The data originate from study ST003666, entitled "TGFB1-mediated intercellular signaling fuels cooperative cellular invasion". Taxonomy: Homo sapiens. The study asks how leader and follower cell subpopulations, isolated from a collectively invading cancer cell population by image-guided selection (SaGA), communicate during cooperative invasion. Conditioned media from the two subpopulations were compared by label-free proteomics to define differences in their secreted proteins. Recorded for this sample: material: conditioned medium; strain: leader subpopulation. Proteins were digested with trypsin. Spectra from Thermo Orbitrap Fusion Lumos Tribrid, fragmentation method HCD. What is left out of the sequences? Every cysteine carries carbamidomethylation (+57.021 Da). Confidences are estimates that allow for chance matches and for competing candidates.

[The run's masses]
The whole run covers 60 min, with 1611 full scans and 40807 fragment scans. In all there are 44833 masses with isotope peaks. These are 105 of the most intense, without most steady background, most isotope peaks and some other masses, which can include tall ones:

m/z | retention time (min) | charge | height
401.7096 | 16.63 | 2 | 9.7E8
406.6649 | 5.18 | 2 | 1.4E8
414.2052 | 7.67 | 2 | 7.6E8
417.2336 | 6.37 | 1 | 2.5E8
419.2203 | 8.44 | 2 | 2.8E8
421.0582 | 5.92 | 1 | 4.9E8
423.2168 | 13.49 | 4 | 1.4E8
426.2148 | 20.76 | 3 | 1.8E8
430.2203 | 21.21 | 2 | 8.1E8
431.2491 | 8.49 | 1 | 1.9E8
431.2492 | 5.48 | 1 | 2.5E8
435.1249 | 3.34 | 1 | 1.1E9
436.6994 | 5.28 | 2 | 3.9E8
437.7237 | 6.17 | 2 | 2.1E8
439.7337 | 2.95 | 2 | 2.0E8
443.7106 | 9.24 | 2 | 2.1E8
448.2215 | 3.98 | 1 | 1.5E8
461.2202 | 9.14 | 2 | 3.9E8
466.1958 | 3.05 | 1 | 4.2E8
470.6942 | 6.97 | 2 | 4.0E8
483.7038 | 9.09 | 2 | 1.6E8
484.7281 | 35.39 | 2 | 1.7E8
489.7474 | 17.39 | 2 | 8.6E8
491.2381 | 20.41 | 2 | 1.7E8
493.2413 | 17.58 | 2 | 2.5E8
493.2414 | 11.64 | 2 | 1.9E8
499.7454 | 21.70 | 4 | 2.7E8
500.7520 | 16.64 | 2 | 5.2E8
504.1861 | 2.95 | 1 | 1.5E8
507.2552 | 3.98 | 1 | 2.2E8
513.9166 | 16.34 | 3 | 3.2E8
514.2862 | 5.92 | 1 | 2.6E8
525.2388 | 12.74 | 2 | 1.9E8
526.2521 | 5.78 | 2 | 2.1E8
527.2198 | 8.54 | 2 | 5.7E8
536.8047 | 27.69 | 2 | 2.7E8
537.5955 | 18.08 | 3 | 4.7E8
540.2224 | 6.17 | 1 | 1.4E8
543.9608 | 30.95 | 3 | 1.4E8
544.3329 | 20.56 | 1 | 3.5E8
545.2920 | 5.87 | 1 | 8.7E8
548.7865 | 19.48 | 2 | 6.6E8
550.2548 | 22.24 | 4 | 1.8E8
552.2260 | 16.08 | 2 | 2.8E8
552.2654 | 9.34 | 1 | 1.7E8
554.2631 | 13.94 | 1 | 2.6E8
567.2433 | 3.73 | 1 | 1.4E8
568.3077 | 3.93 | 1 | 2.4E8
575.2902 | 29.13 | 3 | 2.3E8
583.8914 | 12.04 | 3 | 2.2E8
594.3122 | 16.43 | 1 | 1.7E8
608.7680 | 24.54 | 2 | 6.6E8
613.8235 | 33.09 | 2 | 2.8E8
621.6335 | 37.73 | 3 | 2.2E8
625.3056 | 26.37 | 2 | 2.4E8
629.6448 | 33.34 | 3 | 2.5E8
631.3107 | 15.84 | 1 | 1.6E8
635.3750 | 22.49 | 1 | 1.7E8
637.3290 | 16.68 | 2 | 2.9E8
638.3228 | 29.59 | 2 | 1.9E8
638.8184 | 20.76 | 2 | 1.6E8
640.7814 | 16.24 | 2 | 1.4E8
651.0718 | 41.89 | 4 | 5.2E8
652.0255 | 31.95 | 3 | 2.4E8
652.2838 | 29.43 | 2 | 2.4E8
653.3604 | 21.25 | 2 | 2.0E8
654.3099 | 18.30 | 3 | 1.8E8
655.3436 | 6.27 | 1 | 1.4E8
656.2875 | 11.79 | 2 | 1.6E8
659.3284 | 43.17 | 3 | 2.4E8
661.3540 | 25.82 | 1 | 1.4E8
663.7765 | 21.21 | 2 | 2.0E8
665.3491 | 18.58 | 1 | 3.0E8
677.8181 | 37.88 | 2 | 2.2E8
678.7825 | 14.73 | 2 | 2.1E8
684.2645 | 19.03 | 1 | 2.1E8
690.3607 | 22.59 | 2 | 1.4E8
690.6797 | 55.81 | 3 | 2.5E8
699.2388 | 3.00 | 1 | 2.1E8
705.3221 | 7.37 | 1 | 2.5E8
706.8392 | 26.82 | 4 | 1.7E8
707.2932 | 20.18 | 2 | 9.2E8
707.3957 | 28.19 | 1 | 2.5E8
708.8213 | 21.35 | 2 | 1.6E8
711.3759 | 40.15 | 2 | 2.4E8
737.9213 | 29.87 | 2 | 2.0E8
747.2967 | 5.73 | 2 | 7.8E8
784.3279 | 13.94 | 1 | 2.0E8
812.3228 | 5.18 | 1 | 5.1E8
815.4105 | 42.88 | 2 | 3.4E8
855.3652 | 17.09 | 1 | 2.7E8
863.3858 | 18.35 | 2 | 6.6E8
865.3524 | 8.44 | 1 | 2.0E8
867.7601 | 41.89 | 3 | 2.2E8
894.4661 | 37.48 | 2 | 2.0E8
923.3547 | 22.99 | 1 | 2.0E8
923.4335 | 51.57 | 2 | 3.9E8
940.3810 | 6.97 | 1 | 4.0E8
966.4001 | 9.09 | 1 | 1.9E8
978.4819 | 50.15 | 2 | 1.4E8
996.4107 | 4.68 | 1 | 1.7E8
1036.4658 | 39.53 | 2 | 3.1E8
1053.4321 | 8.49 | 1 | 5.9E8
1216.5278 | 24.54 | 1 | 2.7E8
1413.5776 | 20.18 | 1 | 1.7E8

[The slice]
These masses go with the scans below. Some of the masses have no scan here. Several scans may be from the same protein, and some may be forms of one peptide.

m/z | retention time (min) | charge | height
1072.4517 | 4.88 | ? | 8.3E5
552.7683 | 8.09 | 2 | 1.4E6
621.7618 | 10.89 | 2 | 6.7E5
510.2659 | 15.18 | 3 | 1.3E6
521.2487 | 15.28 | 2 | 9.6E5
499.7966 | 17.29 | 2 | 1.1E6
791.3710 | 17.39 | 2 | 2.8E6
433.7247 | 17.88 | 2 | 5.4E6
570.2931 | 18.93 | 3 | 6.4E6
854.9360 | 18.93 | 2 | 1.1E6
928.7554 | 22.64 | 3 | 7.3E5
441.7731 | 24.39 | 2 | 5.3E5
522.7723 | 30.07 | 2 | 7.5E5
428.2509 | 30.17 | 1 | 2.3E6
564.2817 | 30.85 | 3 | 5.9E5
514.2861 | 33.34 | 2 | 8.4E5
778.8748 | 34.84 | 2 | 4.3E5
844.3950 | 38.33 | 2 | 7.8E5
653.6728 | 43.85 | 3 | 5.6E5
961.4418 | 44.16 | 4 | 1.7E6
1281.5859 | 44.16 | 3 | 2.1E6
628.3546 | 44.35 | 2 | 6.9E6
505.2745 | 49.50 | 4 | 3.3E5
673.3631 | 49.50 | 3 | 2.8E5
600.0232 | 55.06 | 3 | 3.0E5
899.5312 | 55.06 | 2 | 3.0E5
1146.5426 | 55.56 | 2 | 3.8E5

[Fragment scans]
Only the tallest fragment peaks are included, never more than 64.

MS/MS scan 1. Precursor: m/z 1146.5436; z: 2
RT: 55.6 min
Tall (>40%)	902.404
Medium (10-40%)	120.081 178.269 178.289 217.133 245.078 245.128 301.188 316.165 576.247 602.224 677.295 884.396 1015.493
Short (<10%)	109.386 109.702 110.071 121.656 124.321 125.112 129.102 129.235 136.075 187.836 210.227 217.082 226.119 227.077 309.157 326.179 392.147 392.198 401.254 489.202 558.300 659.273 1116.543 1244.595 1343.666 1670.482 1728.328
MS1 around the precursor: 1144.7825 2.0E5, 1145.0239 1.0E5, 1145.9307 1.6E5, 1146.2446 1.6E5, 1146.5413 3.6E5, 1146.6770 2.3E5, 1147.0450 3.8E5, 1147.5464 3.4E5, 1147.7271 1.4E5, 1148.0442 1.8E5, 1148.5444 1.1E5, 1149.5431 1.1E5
Peak identities:
y3 +GPK: 301.188
y5 +CD: 576.247
y6 +T: 677.295
y8 +PQ: 902.404
y9 +L: 1015.493
y10 +T: 1116.543
y11 +Q: 1244.595
y12 +V: 1343.666
b2 +DE: 245.078
b3 +F: 392.147
b4 +P: 489.202
y1-H2O: 129.102
y8-H2O: 884.396
a2: 217.082
internal-FP-CO: 217.133
internal-PQ: 226.119
internal-FP: 245.128
internal-PFA: 316.165
internal-FPF: 392.198
internal-PQTCD: 602.224
immonium F: 120.081
Rank 1: DEFPFALEVQTLPQTCDGPK
Probability: 99%
Protein: Alpha-2-macroglobulin (A2M, Q7SIH1, Bos taurus), a common contaminant

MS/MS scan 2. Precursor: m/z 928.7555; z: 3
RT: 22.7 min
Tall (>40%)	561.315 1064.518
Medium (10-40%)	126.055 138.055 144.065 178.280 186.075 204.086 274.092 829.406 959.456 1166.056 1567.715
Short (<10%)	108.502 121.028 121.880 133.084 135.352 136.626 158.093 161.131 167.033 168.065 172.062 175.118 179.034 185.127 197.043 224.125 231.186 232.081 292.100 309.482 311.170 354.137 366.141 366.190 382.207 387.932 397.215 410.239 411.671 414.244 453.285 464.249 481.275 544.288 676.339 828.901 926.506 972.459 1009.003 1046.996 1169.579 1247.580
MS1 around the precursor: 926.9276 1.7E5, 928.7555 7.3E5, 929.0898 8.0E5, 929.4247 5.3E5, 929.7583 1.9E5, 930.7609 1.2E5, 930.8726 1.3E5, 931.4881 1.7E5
Peak identities: none
Rank 1: no peptide assigned

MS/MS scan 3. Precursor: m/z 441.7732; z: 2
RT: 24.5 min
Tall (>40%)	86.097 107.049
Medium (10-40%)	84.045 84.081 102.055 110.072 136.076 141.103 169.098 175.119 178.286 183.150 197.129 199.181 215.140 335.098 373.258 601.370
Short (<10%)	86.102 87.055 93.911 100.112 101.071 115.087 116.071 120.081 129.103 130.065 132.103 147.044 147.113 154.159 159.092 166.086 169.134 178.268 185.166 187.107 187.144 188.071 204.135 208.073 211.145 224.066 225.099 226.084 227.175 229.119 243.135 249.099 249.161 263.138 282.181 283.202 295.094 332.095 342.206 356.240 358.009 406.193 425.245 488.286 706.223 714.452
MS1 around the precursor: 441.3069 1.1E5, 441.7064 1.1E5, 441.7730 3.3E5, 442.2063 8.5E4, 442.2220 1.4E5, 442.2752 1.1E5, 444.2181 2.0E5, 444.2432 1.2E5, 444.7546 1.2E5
Peak identities:
y1 +R: 175.119
y3 +VV: 373.258
y4 +D: 488.286
y5 +I: 601.370
y6 +I: 714.452
b2 +AP: 169.098
b3 +I: 282.181
a2: 141.103
internal-IID: 342.206
immonium L/I: 86.097
Rank 1: APIIDVVR
Probability: 65%
Protein: Large ribosomal subunit protein uL15 (RPL27A, P46776), if the peptide is right

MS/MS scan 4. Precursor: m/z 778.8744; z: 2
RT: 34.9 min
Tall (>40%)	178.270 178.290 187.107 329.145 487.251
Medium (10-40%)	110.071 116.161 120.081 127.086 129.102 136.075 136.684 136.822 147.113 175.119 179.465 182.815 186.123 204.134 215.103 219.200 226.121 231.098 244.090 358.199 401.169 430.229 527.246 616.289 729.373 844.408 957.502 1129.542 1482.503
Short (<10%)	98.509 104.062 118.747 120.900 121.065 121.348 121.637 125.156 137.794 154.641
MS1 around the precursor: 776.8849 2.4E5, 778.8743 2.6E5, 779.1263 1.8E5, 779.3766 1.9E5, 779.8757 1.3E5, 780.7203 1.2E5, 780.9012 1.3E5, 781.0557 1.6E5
Peak identities:
y1 +K: 147.113
y2 +G: 204.134
y4 +PE: 430.229
y5 +G: 487.251
y6 +E: 616.289
y7 +I: 729.373
y8 +D: 844.408
y9 +I: 957.502
y11 +GD: 1129.542
b2 +DV: 215.103
b3 +N: 329.145
y1-H2O: 129.102
y2-H2O: 186.123
a2: 187.107
internal-GDID: 401.169
Rank 1: DVNVGDIDIEGPEGK
Probability: 99%
Protein: Neuroblast differentiation-associated protein AHNAK (AHNAK, Q09666)

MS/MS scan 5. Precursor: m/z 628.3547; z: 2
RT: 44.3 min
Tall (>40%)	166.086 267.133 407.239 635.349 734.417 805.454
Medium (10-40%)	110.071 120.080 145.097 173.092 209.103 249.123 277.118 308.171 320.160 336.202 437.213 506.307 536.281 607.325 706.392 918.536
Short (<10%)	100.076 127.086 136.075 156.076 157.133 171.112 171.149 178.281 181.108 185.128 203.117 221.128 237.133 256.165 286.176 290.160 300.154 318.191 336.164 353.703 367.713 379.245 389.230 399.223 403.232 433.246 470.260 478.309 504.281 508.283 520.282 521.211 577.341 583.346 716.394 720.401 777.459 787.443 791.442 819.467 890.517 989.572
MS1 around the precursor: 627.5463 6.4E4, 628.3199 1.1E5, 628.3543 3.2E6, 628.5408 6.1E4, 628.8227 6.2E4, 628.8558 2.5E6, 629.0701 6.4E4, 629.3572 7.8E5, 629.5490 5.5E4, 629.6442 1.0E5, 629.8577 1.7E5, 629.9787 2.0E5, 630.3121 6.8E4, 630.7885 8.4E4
Peak identities:
y4: 508.283
b2 +AL: 185.128
b6: 635.349
b9 +LVA: 918.536
a2: 157.133
immonium Y: 136.075
Rank 1: ALLSSYLVAYR
Probability: 90%
Protein: Protein FAM200A (FAM200A, Q8TCP9) (or a close relative)

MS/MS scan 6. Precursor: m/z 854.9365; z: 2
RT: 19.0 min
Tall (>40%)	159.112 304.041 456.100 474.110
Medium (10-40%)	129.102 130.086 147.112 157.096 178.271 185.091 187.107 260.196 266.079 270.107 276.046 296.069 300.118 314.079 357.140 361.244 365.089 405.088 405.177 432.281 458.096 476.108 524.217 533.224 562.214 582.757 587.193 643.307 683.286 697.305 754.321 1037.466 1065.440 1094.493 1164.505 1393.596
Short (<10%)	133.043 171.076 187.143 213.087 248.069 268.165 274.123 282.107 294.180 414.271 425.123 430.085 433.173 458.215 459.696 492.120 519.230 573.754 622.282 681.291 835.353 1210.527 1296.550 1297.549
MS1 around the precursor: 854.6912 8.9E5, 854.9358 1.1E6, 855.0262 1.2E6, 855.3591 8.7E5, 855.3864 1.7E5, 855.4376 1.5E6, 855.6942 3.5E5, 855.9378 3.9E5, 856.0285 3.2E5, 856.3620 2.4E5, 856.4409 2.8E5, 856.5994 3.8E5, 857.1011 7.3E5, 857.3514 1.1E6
Peak identities:
y1 +K: 147.112
y2 +L: 260.196
y3 +T: 361.244
y4 +A: 432.281
b2 +SP: 185.091
b8: 835.353
b10 +TE: 1065.440
b10++: 533.224
b11 +V: 1164.505
b11++: 582.757
y1-H2O: 129.102
y1-NH3: 130.086
y4-H2O: 414.271
b5-H2O: 458.215
b9-H2O++: 459.696
b10-H2O++: 524.217
b11-H2O++: 573.754
a2: 157.096
immonium C(cam): 133.043
Rank 1: SPGPHCAQTEVIATLK
Probability: 99%
Protein: C-X-C motif chemokine 2 (CXCL2, P19875) (or a close relative)

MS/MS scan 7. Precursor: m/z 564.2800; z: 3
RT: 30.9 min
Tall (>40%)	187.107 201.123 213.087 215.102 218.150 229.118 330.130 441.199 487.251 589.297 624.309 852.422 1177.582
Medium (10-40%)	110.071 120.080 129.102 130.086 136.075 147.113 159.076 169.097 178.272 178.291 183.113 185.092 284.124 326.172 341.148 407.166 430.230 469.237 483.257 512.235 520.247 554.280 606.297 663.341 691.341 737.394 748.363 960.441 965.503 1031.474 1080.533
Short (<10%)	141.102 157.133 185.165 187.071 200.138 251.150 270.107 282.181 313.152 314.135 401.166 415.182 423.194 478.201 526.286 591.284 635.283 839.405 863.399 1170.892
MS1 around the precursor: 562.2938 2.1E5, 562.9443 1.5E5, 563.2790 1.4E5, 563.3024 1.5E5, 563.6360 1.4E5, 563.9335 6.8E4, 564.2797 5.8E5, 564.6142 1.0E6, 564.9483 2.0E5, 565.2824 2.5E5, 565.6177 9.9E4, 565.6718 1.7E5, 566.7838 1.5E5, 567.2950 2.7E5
Peak identities:
y1 +K: 147.113
y2 +A: 218.150
y4 +PD: 430.230
y5 +G: 487.251
y6 +H: 624.309
y7 +I: 737.394
y8 +D: 852.422
y9 +I: 965.503
y9++: 483.257
y10 +D: 1080.533
y11 +P: 1177.582
y11++: 589.297
b2 +ID: 229.118
b8: 839.405
y1-H2O: 129.102
y1-NH3: 130.086
y2-H2O: 200.138
y5-H2O: 469.237
y6-H2O: 606.297
a2: 201.123
internal-AP-CO: 141.102
internal-DA-CO: 159.076
internal-AP: 169.097
internal-PD-CO: 185.092
internal-DA: 187.071
internal-DV-CO: 187.107
internal-PD: 213.087
internal-DV: 215.102
internal-IH: 251.150
internal-GPD: 270.107
internal-DAP: 284.124
internal-PDI: 326.172
internal-DVD: 330.130
internal-GPDA: 341.148
internal-DVDA: 401.166
internal-HGPD: 407.166
internal-PDID: 441.199
internal-PDIDI: 554.280
internal-PDIDIH: 691.341
immonium H: 110.071
Rank 1: IDVDAPDIDIHGPDAK
Probability: 99%
Protein: Neuroblast differentiation-associated protein AHNAK (AHNAK, Q09666)

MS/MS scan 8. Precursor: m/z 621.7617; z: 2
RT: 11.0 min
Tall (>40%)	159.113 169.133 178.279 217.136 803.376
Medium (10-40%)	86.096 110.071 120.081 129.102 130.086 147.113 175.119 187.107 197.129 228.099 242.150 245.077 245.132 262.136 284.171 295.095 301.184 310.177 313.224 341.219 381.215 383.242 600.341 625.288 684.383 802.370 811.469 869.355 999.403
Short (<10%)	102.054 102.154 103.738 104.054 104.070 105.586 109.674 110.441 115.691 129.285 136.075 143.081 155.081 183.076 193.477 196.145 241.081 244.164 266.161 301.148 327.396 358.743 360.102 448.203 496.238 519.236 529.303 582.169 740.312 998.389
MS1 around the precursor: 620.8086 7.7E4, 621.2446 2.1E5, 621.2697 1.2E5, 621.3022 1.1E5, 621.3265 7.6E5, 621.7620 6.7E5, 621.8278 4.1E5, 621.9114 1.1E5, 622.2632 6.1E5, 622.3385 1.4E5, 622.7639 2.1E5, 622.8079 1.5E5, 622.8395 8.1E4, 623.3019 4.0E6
Peak identities:
y1 +K: 147.113
y2 +Y: 310.177
y3 +A: 381.215
y4 +D: 496.238
y5 +E: 625.288
y6 +D: 740.312
y7 +E: 869.355
y8 +E: 998.389
b2 +LM: 245.132
y1-H2O: 129.102
y1-NH3: 130.086
a2: 217.136
internal-DED: 360.102
immonium L/I: 86.096
immonium E: 102.054
immonium M: 104.054
immonium Y: 136.075
Rank 1: LMEEDEDAYK
Probability: 99%
Protein: Large ribosomal subunit protein uL18 (RPL5, P46777)

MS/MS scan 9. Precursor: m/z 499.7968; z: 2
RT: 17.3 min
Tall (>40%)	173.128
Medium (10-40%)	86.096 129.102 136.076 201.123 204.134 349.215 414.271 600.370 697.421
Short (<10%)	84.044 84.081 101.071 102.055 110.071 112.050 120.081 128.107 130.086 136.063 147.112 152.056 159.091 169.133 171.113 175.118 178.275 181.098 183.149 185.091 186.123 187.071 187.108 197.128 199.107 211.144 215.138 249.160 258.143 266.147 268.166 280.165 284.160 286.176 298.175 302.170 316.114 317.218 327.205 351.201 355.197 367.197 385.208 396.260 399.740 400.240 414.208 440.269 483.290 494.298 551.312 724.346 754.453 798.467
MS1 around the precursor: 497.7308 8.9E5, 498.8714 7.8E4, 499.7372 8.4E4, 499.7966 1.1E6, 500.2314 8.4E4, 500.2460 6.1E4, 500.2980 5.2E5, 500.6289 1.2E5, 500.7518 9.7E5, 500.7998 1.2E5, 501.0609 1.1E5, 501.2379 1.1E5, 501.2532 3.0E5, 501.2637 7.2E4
Peak identities:
y1 +K: 147.112
y2 +G: 204.134
y3 +L: 317.218
y4 +P: 414.271
y6 +VS: 600.370
y7 +P: 697.421
y7++: 349.215
y8 +T: 798.467
y8++: 399.740
b2 +TV: 201.123
b3 +T: 302.170
y1-H2O: 129.102
y1-NH3: 130.086
y2-H2O: 186.123
y2-NH3: 187.108
y4-H2O: 396.260
y5-H2O: 483.290
y9-H2O++: 440.269
b3-H2O: 284.160
a2: 173.128
internal-PV-CO: 169.133
internal-LG: 171.113
internal-TP-H2O: 181.098
internal-PL-CO: 183.149
internal-SP: 185.091
internal-PV: 197.128
internal-TP: 199.107
internal-PL: 211.144
internal-PLG: 268.166
internal-VTP-H2O: 280.165
internal-VTP: 298.175
internal-SPLG: 355.197
internal-TPVS: 385.208
internal-PVSPL: 494.298
immonium K-NH3: 84.081
immonium L/I: 86.096
Rank 1: TVTPVSPLGK
Probability: 99%
Protein: UL16-binding protein 2 (ULBP2, Q9BZM5) (or a close relative)

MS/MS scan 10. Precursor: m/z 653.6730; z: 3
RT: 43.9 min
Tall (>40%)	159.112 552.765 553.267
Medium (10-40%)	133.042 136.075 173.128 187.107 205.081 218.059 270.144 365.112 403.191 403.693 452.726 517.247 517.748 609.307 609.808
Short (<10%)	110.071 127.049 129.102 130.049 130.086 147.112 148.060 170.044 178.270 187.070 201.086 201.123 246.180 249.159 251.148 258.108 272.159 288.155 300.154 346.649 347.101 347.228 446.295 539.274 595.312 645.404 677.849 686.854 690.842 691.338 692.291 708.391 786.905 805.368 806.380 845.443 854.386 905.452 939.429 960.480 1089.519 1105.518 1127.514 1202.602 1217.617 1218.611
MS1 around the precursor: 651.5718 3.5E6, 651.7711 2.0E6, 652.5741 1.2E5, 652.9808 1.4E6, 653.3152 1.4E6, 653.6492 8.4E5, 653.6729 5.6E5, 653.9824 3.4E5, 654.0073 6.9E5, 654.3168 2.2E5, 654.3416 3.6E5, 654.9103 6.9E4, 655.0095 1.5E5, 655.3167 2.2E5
Peak identities:
y1 +K: 147.112
y2 +V: 246.180
y3 +T: 347.228
y4 +V: 446.295
y6 +FD: 708.391
y7 +H: 845.443
y8 +D: 960.480
y9 +E: 1089.519
y10 +I: 1202.602
y12++ +GL: 686.854
y14++ +AE: 786.905
b2 +SV: 187.107
b3 +T: 288.155
y1-H2O: 129.102
y1-NH3: 130.086
y5-H2O++: 272.159
y12-H2O++: 677.849
b3-H2O: 270.144
b13-H2O++: 690.842
a2: 159.112
internal-AEG: 258.108
internal-VAE: 300.154
immonium H: 110.071
b13-H2O++ iso1: 691.338
Rank 1: SVTVAEGLIEDHFDVTVK
Probability: 99%
Protein: Endoplasmic reticulum aminopeptidase 1 (ERAP1, Q9NZ08)

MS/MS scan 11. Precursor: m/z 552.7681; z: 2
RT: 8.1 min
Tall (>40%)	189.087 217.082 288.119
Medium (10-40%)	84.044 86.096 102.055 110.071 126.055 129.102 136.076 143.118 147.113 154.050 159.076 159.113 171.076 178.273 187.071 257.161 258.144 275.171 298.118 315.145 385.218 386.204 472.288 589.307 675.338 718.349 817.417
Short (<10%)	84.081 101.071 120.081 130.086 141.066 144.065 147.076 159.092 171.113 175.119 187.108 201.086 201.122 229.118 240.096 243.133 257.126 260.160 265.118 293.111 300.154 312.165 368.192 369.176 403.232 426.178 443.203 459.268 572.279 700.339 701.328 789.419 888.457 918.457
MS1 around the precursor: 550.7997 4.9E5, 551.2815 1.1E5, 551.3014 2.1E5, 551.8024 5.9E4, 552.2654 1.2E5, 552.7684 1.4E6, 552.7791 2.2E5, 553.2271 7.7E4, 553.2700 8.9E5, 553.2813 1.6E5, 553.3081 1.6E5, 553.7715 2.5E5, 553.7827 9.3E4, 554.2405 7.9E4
Peak identities:
y1 +K: 147.113
y2 +Q: 275.171
y3 +Q: 403.232
y4 +W: 589.307
y5 +E: 718.349
y6 +V: 817.417
y7 +A: 888.457
b2 +SE: 217.082
b3 +A: 288.119
y1-H2O: 129.102
y1-NH3: 130.086
y2-H2O: 257.161
y2-NH3: 258.144
y3-H2O: 385.218
y3-NH3: 386.204
y4-NH3: 572.279
y5-H2O: 700.339
y5-NH3: 701.328
b4-H2O: 369.176
a2: 189.087
internal-AV-CO: 143.118
internal-AV: 171.113
internal-EA: 201.086
internal-VE-CO: 201.122
internal-VE: 229.118
internal-QQ: 257.126
internal-EAV: 300.154
internal-WQ: 315.145
internal-WQQ: 443.203
immonium E-H2O: 84.044
immonium K-NH3: 84.081
immonium Q: 101.071
immonium E: 102.055
immonium W: 159.092
Rank 1: SEAVEWQQK
Probability: 99%
Protein: Moesin (MSN, P26038)

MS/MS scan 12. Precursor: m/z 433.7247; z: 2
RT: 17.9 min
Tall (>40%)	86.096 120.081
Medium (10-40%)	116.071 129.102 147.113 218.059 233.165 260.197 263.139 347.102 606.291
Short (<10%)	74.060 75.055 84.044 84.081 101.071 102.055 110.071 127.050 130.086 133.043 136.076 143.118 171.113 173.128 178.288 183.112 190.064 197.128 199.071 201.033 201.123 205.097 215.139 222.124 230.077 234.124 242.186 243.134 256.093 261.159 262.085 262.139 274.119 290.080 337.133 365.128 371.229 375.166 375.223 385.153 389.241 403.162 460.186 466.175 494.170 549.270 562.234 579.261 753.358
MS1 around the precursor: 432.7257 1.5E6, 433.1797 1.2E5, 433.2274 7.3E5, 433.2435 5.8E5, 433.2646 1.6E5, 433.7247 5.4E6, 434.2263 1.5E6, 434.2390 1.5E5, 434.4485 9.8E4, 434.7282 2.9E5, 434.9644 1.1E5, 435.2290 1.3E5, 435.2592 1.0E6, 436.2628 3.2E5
Peak identities:
y1 +K: 147.113
y2 +L: 260.197
y3 +E: 389.241
y4 +C: 549.270
y5 +G: 606.291
y6 +F: 753.358
b2 +LF: 261.159
y1-H2O: 129.102
y1-NH3: 130.086
y2-H2O: 242.186
y3-H2O: 371.229
a2: 233.165
internal-GC-CO: 190.064
internal-FG: 205.097
internal-EL-CO: 215.139
internal-GC: 218.059
internal-EL: 243.134
internal-CE-CO: 262.085
internal-CE: 290.080
internal-GCE: 347.102
internal-FGC: 365.128
internal-CEL-H2O: 385.153
internal-CEL: 403.162
internal-GCEL: 460.186
internal-FGCE: 494.170
immonium E-H2O: 84.044
immonium K-NH3: 84.081
immonium L/I: 86.096
immonium E: 102.055
immonium F: 120.081
immonium C(cam): 133.043
Rank 1: LFGCELK
Probability: 99%
Protein: Nucleophosmin (NPM1, P06748)

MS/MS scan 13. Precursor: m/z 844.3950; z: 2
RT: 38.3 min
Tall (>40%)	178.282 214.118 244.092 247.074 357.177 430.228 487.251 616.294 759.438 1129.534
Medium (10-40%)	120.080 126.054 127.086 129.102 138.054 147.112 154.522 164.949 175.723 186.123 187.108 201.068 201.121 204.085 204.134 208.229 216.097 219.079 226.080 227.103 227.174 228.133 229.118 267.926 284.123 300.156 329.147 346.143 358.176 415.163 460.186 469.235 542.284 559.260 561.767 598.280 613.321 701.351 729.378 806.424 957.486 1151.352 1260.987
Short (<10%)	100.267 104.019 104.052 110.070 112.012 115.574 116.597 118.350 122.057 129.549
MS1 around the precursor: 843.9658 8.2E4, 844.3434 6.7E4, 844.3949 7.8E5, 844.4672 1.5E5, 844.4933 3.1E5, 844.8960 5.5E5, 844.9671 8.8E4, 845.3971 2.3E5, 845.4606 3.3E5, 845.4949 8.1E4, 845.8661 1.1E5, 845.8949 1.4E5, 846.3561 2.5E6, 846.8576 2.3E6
Against scan 4, the neutral mass is about 131.04 Da heavier. Recurring here: scan 4's y1, y2, y4, y5, y6, y7, y9 and y11. Moved by the same mass: scan 4's b2 to 346.143 (b3 here), b3 to 460.186 (b4 here).
Peak identities:
y1 +K: 147.112
y2 +G: 204.134
y4 +PE: 430.228
y5 +G: 487.251
y6 +E: 616.294
y7 +I: 729.378
y9 +ID: 957.486
y11 +GD: 1129.534
b2 +MD: 247.074
b3 +V: 346.143
b4 +N: 460.186
b5 +V: 559.260
y1-H2O: 129.102
y2-H2O: 186.123
y2-NH3: 187.108
y5-H2O: 469.235
y6-H2O: 598.280
a2: 219.079
internal-DI-CO: 201.121
internal-VN: 214.118
internal-PE: 227.103
internal-DI: 229.118
internal-EGP: 284.123
internal-IEG: 300.156
internal-DVN: 329.147
immonium M: 104.052
Rank 1: MDVNVGDIDIEGPEGK
Probability: 99%
Protein: Neuroblast differentiation-associated protein AHNAK (AHNAK, Q09666)

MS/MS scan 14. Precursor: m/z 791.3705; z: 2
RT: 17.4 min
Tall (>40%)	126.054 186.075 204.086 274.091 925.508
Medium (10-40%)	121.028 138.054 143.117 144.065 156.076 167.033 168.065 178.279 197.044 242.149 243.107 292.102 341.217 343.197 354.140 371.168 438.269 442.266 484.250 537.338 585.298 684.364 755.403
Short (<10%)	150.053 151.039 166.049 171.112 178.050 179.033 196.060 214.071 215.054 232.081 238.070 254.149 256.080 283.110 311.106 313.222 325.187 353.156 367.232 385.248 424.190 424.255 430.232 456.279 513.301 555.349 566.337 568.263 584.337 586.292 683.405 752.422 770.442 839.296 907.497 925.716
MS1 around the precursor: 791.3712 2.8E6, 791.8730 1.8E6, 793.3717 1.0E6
Peak identities:
y1 +H: 156.076
y2 +S: 243.107
y3 +Q: 371.168
y4 +L: 484.250
y5 +T: 585.298
y6 +V: 684.364
y7 +A: 755.403
b2 +AV: 171.112
b3 +A: 242.149
b4 +V: 341.217
b5 +T: 442.266
b6 +L: 555.349
b7 +Q: 683.405
b8 +S: 770.442
y3-H2O: 353.156
y3-NH3: 354.140
b5-H2O: 424.255
b6-H2O: 537.338
b8-H2O: 752.422
a2: 143.117
a4: 313.222
oxonium HexNAc fragment: 138.054
oxonium HexNAc fragment: 144.065
oxonium HexNAc-2H2O: 168.065
oxonium HexNAc-H2O: 186.075
oxonium HexNAc: 204.086
oxonium NeuAc-H2O: 274.091
oxonium NeuAc: 292.102
Y0: 925.508
internal-TLQ-H2O: 325.187
internal-TLQ: 343.197
internal-TLQS: 430.232
Rank 1: AVAVTLQSH with O-linked sugar of composition HexNAc1Hex1NeuAc1 (+656.228 Da); the site is not settled
Probability: 90%
Protein: Protein YIPF3 (YIPF3, Q9GZM5)

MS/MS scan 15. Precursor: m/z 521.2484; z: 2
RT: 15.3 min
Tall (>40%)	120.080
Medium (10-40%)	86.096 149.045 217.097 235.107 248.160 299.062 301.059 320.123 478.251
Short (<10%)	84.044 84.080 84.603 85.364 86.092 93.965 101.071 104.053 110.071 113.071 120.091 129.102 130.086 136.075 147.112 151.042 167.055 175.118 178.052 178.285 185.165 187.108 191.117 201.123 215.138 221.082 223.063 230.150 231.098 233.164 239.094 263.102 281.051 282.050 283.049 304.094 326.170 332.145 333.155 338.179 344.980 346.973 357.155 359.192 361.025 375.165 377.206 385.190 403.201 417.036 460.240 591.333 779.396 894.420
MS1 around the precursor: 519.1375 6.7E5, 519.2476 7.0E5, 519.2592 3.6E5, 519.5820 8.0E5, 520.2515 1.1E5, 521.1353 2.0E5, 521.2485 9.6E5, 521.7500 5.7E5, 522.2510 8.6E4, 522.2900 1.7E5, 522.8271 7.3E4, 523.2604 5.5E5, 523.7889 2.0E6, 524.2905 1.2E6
Peak identities:
y1 +K: 147.112
y2 +T: 248.160
y3 +E: 377.206
y4 +T: 478.251
y5 +I: 591.333
y7 +GM: 779.396
y8 +D: 894.420
b2 +FD: 263.102
b3 +G: 320.123
y1-H2O: 129.102
y1-NH3: 130.086
y2-H2O: 230.150
y3-H2O: 359.192
y4-H2O: 460.240
a2: 235.107
internal-IT: 215.138
internal-TE: 231.098
internal-DGM: 304.094
internal-TET: 332.145
internal-GMIT: 403.201
immonium E-H2O: 84.044
immonium K-NH3: 84.080
immonium L/I: 86.096
immonium M: 104.053
immonium F: 120.080
Rank 1: FDGMITETK
Probability: 99%
Protein: T-complex protein 1 subunit theta (CCT8, P50990)

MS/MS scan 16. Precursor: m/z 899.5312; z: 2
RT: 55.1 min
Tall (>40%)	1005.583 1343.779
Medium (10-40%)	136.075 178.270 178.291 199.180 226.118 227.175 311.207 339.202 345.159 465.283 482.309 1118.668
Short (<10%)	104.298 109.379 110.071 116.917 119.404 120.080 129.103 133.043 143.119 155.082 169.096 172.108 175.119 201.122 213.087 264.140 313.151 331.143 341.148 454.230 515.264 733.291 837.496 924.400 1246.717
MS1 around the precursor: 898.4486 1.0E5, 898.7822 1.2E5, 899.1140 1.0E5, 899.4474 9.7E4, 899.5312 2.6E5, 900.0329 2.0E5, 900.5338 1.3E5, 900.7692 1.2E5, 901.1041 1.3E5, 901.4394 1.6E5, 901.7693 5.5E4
Peak identities:
y1 +R: 175.119
y4 +PPI: 482.309
y7 +LQN: 837.496
y9 +PA: 1005.583
y10 +L: 1118.668
y12 +GA: 1246.717
y13 +P: 1343.779
b2 +IL: 227.175
y4-NH3: 465.283
a2: 199.180
internal-PG: 155.082
internal-PA: 169.096
internal-DP: 213.087
internal-PGA: 226.118
internal-PGAL: 339.202
internal-DPGA: 341.148
Rank 1: ILLDPGALPALQNPPIR
Probability: 99%
Protein: Transforming growth factor beta receptor type 3 (TGFBR3, Q03167)

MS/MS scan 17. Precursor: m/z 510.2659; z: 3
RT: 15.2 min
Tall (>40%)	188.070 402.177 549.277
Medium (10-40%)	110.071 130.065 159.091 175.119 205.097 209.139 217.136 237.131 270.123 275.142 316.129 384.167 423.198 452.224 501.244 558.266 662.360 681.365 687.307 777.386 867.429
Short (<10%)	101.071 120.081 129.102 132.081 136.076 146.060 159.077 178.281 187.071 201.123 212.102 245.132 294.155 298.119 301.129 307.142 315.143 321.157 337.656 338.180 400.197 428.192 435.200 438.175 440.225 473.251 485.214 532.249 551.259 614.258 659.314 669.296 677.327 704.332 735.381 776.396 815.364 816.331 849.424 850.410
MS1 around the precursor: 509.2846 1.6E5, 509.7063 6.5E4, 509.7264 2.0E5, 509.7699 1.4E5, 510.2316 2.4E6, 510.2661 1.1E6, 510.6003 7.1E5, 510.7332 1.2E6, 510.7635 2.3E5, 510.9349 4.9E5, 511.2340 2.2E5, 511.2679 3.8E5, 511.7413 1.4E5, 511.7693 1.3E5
Peak identities:
y1 +R: 175.119
y2 +Y: 338.180
y3 +N: 452.224
y4 +P: 549.277
y4++: 275.142
y5 +L: 662.360
y6 +D: 777.386
b7: 681.365
b9 +AD: 867.429
y2-NH3: 321.157
y3-NH3: 435.200
y4-NH3: 532.249
y9-H2O++: 501.244
b8-NH3: 735.381
b9-H2O: 849.424
b9-NH3: 850.410
immonium Y: 136.076
Rank 1: KPNLGNGADLPNYR
Probability: 99%
Protein: Nuclear migration protein nudC (NUDC, Q9Y266)

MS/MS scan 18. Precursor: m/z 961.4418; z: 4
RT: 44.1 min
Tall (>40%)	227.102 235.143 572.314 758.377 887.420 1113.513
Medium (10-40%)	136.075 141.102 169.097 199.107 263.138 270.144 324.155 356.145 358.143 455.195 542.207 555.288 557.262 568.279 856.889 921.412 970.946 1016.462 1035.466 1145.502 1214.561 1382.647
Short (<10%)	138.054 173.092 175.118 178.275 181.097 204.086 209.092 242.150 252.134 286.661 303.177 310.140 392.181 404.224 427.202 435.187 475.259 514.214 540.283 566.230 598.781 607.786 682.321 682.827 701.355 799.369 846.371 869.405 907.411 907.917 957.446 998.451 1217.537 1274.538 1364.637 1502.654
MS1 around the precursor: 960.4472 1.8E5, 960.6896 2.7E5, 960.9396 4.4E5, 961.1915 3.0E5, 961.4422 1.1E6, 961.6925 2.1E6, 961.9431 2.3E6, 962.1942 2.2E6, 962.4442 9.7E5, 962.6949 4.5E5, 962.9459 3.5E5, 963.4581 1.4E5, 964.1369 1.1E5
Peak identities:
y1 +R: 175.118
y2 +Q: 303.177
y3 +T: 404.224
y4 +A: 475.259
y5 +P: 572.314
y5++: 286.661
y6 +E: 701.355
y7 +G: 758.377
y8 +E: 887.420
y10++ +PE: 557.262
y11 +T: 1214.561
y11++: 607.786
y13 +PA: 1382.647
b2 +YV: 263.138
b3 +E: 392.181
b7: 846.371
y5-NH3: 555.288
y8-H2O: 869.405
y11-H2O++: 598.781
y13-H2O: 1364.637
y13-H2O++: 682.827
b5-H2O: 568.279
a2: 235.143
internal-PA-CO: 141.102
internal-PA: 169.097
internal-AT: 173.092
internal-TP-H2O: 181.097
internal-TP: 199.107
internal-EP-H2O: 209.092
internal-EP: 227.102
internal-PAT-H2O: 252.134
internal-PAT: 270.144
internal-EPP: 324.155
internal-PEE: 356.145
internal-PEM: 358.143
internal-PPEM: 455.195
internal-PEEGE: 542.207
immonium Y: 136.075
Rank 1: YVEPPEMIGPMRPEQFSDEVEPATPEEGEPATQR
Probability: 90%
Protein: G antigen 13 (GAGE13, Q4V321) (or a close relative)

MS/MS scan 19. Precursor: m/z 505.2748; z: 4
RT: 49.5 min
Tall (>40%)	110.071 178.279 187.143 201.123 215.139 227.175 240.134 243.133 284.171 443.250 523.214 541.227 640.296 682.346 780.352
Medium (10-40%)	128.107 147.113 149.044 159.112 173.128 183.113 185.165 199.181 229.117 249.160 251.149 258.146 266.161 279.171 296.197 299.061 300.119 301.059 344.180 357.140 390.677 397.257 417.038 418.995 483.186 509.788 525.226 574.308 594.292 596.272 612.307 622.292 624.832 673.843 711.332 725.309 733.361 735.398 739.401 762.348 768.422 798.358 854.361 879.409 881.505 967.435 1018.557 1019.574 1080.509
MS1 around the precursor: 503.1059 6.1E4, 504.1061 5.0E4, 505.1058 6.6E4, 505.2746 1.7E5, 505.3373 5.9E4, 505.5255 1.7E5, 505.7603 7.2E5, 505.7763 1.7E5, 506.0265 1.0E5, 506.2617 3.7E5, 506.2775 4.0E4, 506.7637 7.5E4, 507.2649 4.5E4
Peak identities:
y1 +K: 147.113
y2 +H: 284.171
y3 +L: 397.257
y6 +EEL: 768.422
y7 +L: 881.505
y8 +H: 1018.557
y8++: 509.788
y9++ +E: 574.308
y10++ +T: 624.832
y11++ +D: 682.346
b2 +VT: 201.123
b4 +LE: 443.250
y2-H2O: 266.161
b2-H2O: 183.113
b3-H2O: 296.197
a2: 173.128
internal-TLE: 344.180
internal-DTEH: 483.186
immonium H: 110.071
Rank 1: VTLEVIDTEHLEELLHK
Probability: 99%
Protein: Semaphorin-3A (SEMA3A, Q14563)

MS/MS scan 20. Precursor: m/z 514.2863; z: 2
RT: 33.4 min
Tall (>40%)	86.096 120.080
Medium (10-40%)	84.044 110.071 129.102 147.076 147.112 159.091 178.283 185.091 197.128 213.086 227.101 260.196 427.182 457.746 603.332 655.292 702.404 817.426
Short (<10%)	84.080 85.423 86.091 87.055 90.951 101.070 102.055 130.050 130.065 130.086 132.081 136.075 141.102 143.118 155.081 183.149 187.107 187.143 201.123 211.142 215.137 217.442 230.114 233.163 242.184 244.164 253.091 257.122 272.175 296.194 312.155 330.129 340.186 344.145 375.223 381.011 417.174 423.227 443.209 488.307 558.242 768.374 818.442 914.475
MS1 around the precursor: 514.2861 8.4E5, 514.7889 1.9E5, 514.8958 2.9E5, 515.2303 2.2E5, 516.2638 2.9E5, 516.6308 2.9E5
Peak identities:
y1 +K: 147.112
y2 +L: 260.196
y3 +D: 375.223
y4 +L: 488.307
y5 +D: 603.332
y6 +V: 702.404
y7 +D: 817.426
y8 +P: 914.475
y8++: 457.746
b2 +IP: 211.142
b7: 768.374
y1-H2O: 129.102
y1-NH3: 130.086
y2-H2O: 242.184
a2: 183.149
internal-PDV: 312.155
internal-DVD: 330.129
internal-DLD: 344.145
internal-PDVD: 427.182
internal-DVDL: 443.209
internal-PDVDLD: 655.292
immonium K-NH3: 84.080
immonium L/I: 86.096
Rank 1: IPDVDLDLK
Probability: 50%
Next best: LPDVDLDLK (50%)
I/L variants: identical fragment masses.
Protein: Neuroblast differentiation-associated protein AHNAK (AHNAK, Q09666)

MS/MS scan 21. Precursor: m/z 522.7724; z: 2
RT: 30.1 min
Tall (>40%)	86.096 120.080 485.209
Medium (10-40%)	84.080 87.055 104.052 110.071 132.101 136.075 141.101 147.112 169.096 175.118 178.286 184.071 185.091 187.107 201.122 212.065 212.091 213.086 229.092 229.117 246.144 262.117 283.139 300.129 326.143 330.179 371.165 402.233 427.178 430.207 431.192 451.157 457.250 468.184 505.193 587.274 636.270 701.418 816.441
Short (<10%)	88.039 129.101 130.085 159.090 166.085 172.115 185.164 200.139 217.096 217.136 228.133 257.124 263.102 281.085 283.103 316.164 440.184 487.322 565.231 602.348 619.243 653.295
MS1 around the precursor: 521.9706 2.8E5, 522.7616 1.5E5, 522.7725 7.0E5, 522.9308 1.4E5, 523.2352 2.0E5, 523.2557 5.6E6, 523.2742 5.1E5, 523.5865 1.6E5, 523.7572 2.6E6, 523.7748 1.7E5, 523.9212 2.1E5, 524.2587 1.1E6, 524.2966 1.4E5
Peak identities:
y1 +K: 147.112
y4 +LNL: 487.322
y5 +D: 602.348
y6 +V: 701.418
y7 +D: 816.441
y8++ +P: 457.250
y1-H2O: 129.101
y1-NH3: 130.085
b6-H2O: 653.295
internal-PDVD: 427.178
immonium K-NH3: 84.080
immonium L/I: 86.096
immonium N: 87.055
immonium D: 88.039
immonium M: 104.052
Rank 1: MPDVDLNLK
Probability: 95%
Protein: Neuroblast differentiation-associated protein AHNAK (AHNAK, Q09666)

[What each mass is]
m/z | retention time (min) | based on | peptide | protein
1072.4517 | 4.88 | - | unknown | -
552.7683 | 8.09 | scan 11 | SEAVEWQQK | MSN
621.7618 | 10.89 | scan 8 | LMEEDEDAYK | RPL5
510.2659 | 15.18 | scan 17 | KPNLGNGADLPNYR | NUDC
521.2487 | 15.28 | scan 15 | FDGMITETK | CCT8
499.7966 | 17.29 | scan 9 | TVTPVSPLGK | ULBP2 (or a close relative)
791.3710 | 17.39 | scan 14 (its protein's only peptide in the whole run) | AVAVTLQSH + O-linked sugar of composition HexNAc1Hex1NeuAc1 (+656.228 Da) (site open) | YIPF3 (rests on one peptide)
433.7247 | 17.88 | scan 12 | LFGCELK | NPM1
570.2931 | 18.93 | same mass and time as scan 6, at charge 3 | SPGPHCAQTEVIATLK | CXCL2 (or a close relative)
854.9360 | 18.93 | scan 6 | SPGPHCAQTEVIATLK | CXCL2 (or a close relative)
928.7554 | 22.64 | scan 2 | unknown | -
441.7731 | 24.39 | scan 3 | APIIDVVR (uncertain) | RPL27A, if the peptide is right
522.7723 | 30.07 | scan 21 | MPDVDLNLK | AHNAK
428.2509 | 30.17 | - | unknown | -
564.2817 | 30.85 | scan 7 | IDVDAPDIDIHGPDAK | AHNAK
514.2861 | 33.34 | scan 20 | IPDVDLDLK (I or L uncertain) | AHNAK
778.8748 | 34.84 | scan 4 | DVNVGDIDIEGPEGK | AHNAK
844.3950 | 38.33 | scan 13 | MDVNVGDIDIEGPEGK | AHNAK
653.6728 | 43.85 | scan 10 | SVTVAEGLIEDHFDVTVK | ERAP1
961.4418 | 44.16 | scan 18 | YVEPPEMIGPMRPEQFSDEVEPATPEEGEPATQR | GAGE13 (or a close relative)
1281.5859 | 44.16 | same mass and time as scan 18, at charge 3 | YVEPPEMIGPMRPEQFSDEVEPATPEEGEPATQR | GAGE13 (or a close relative)
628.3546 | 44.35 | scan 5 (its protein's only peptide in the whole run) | ALLSSYLVAYR | FAM200A (or a close relative) (rests on one peptide)
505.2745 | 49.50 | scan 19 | VTLEVIDTEHLEELLHK | SEMA3A
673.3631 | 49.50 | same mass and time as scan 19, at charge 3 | VTLEVIDTEHLEELLHK | SEMA3A
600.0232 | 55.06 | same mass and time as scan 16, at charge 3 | ILLDPGALPALQNPPIR | TGFBR3
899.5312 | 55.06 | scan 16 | ILLDPGALPALQNPPIR | TGFBR3
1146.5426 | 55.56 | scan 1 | DEFPFALEVQTLPQTCDGPK | A2M of Bos taurus, a contaminant

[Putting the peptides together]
- Scans 4, 7, 13, 20 and 21: 5 peptides of Neuroblast differentiation-associated protein AHNAK (AHNAK, Q09666). These scans cover residues 1069-1077, 1325-1333, 1620-1635 and 3260-3275 of its 5890 residues.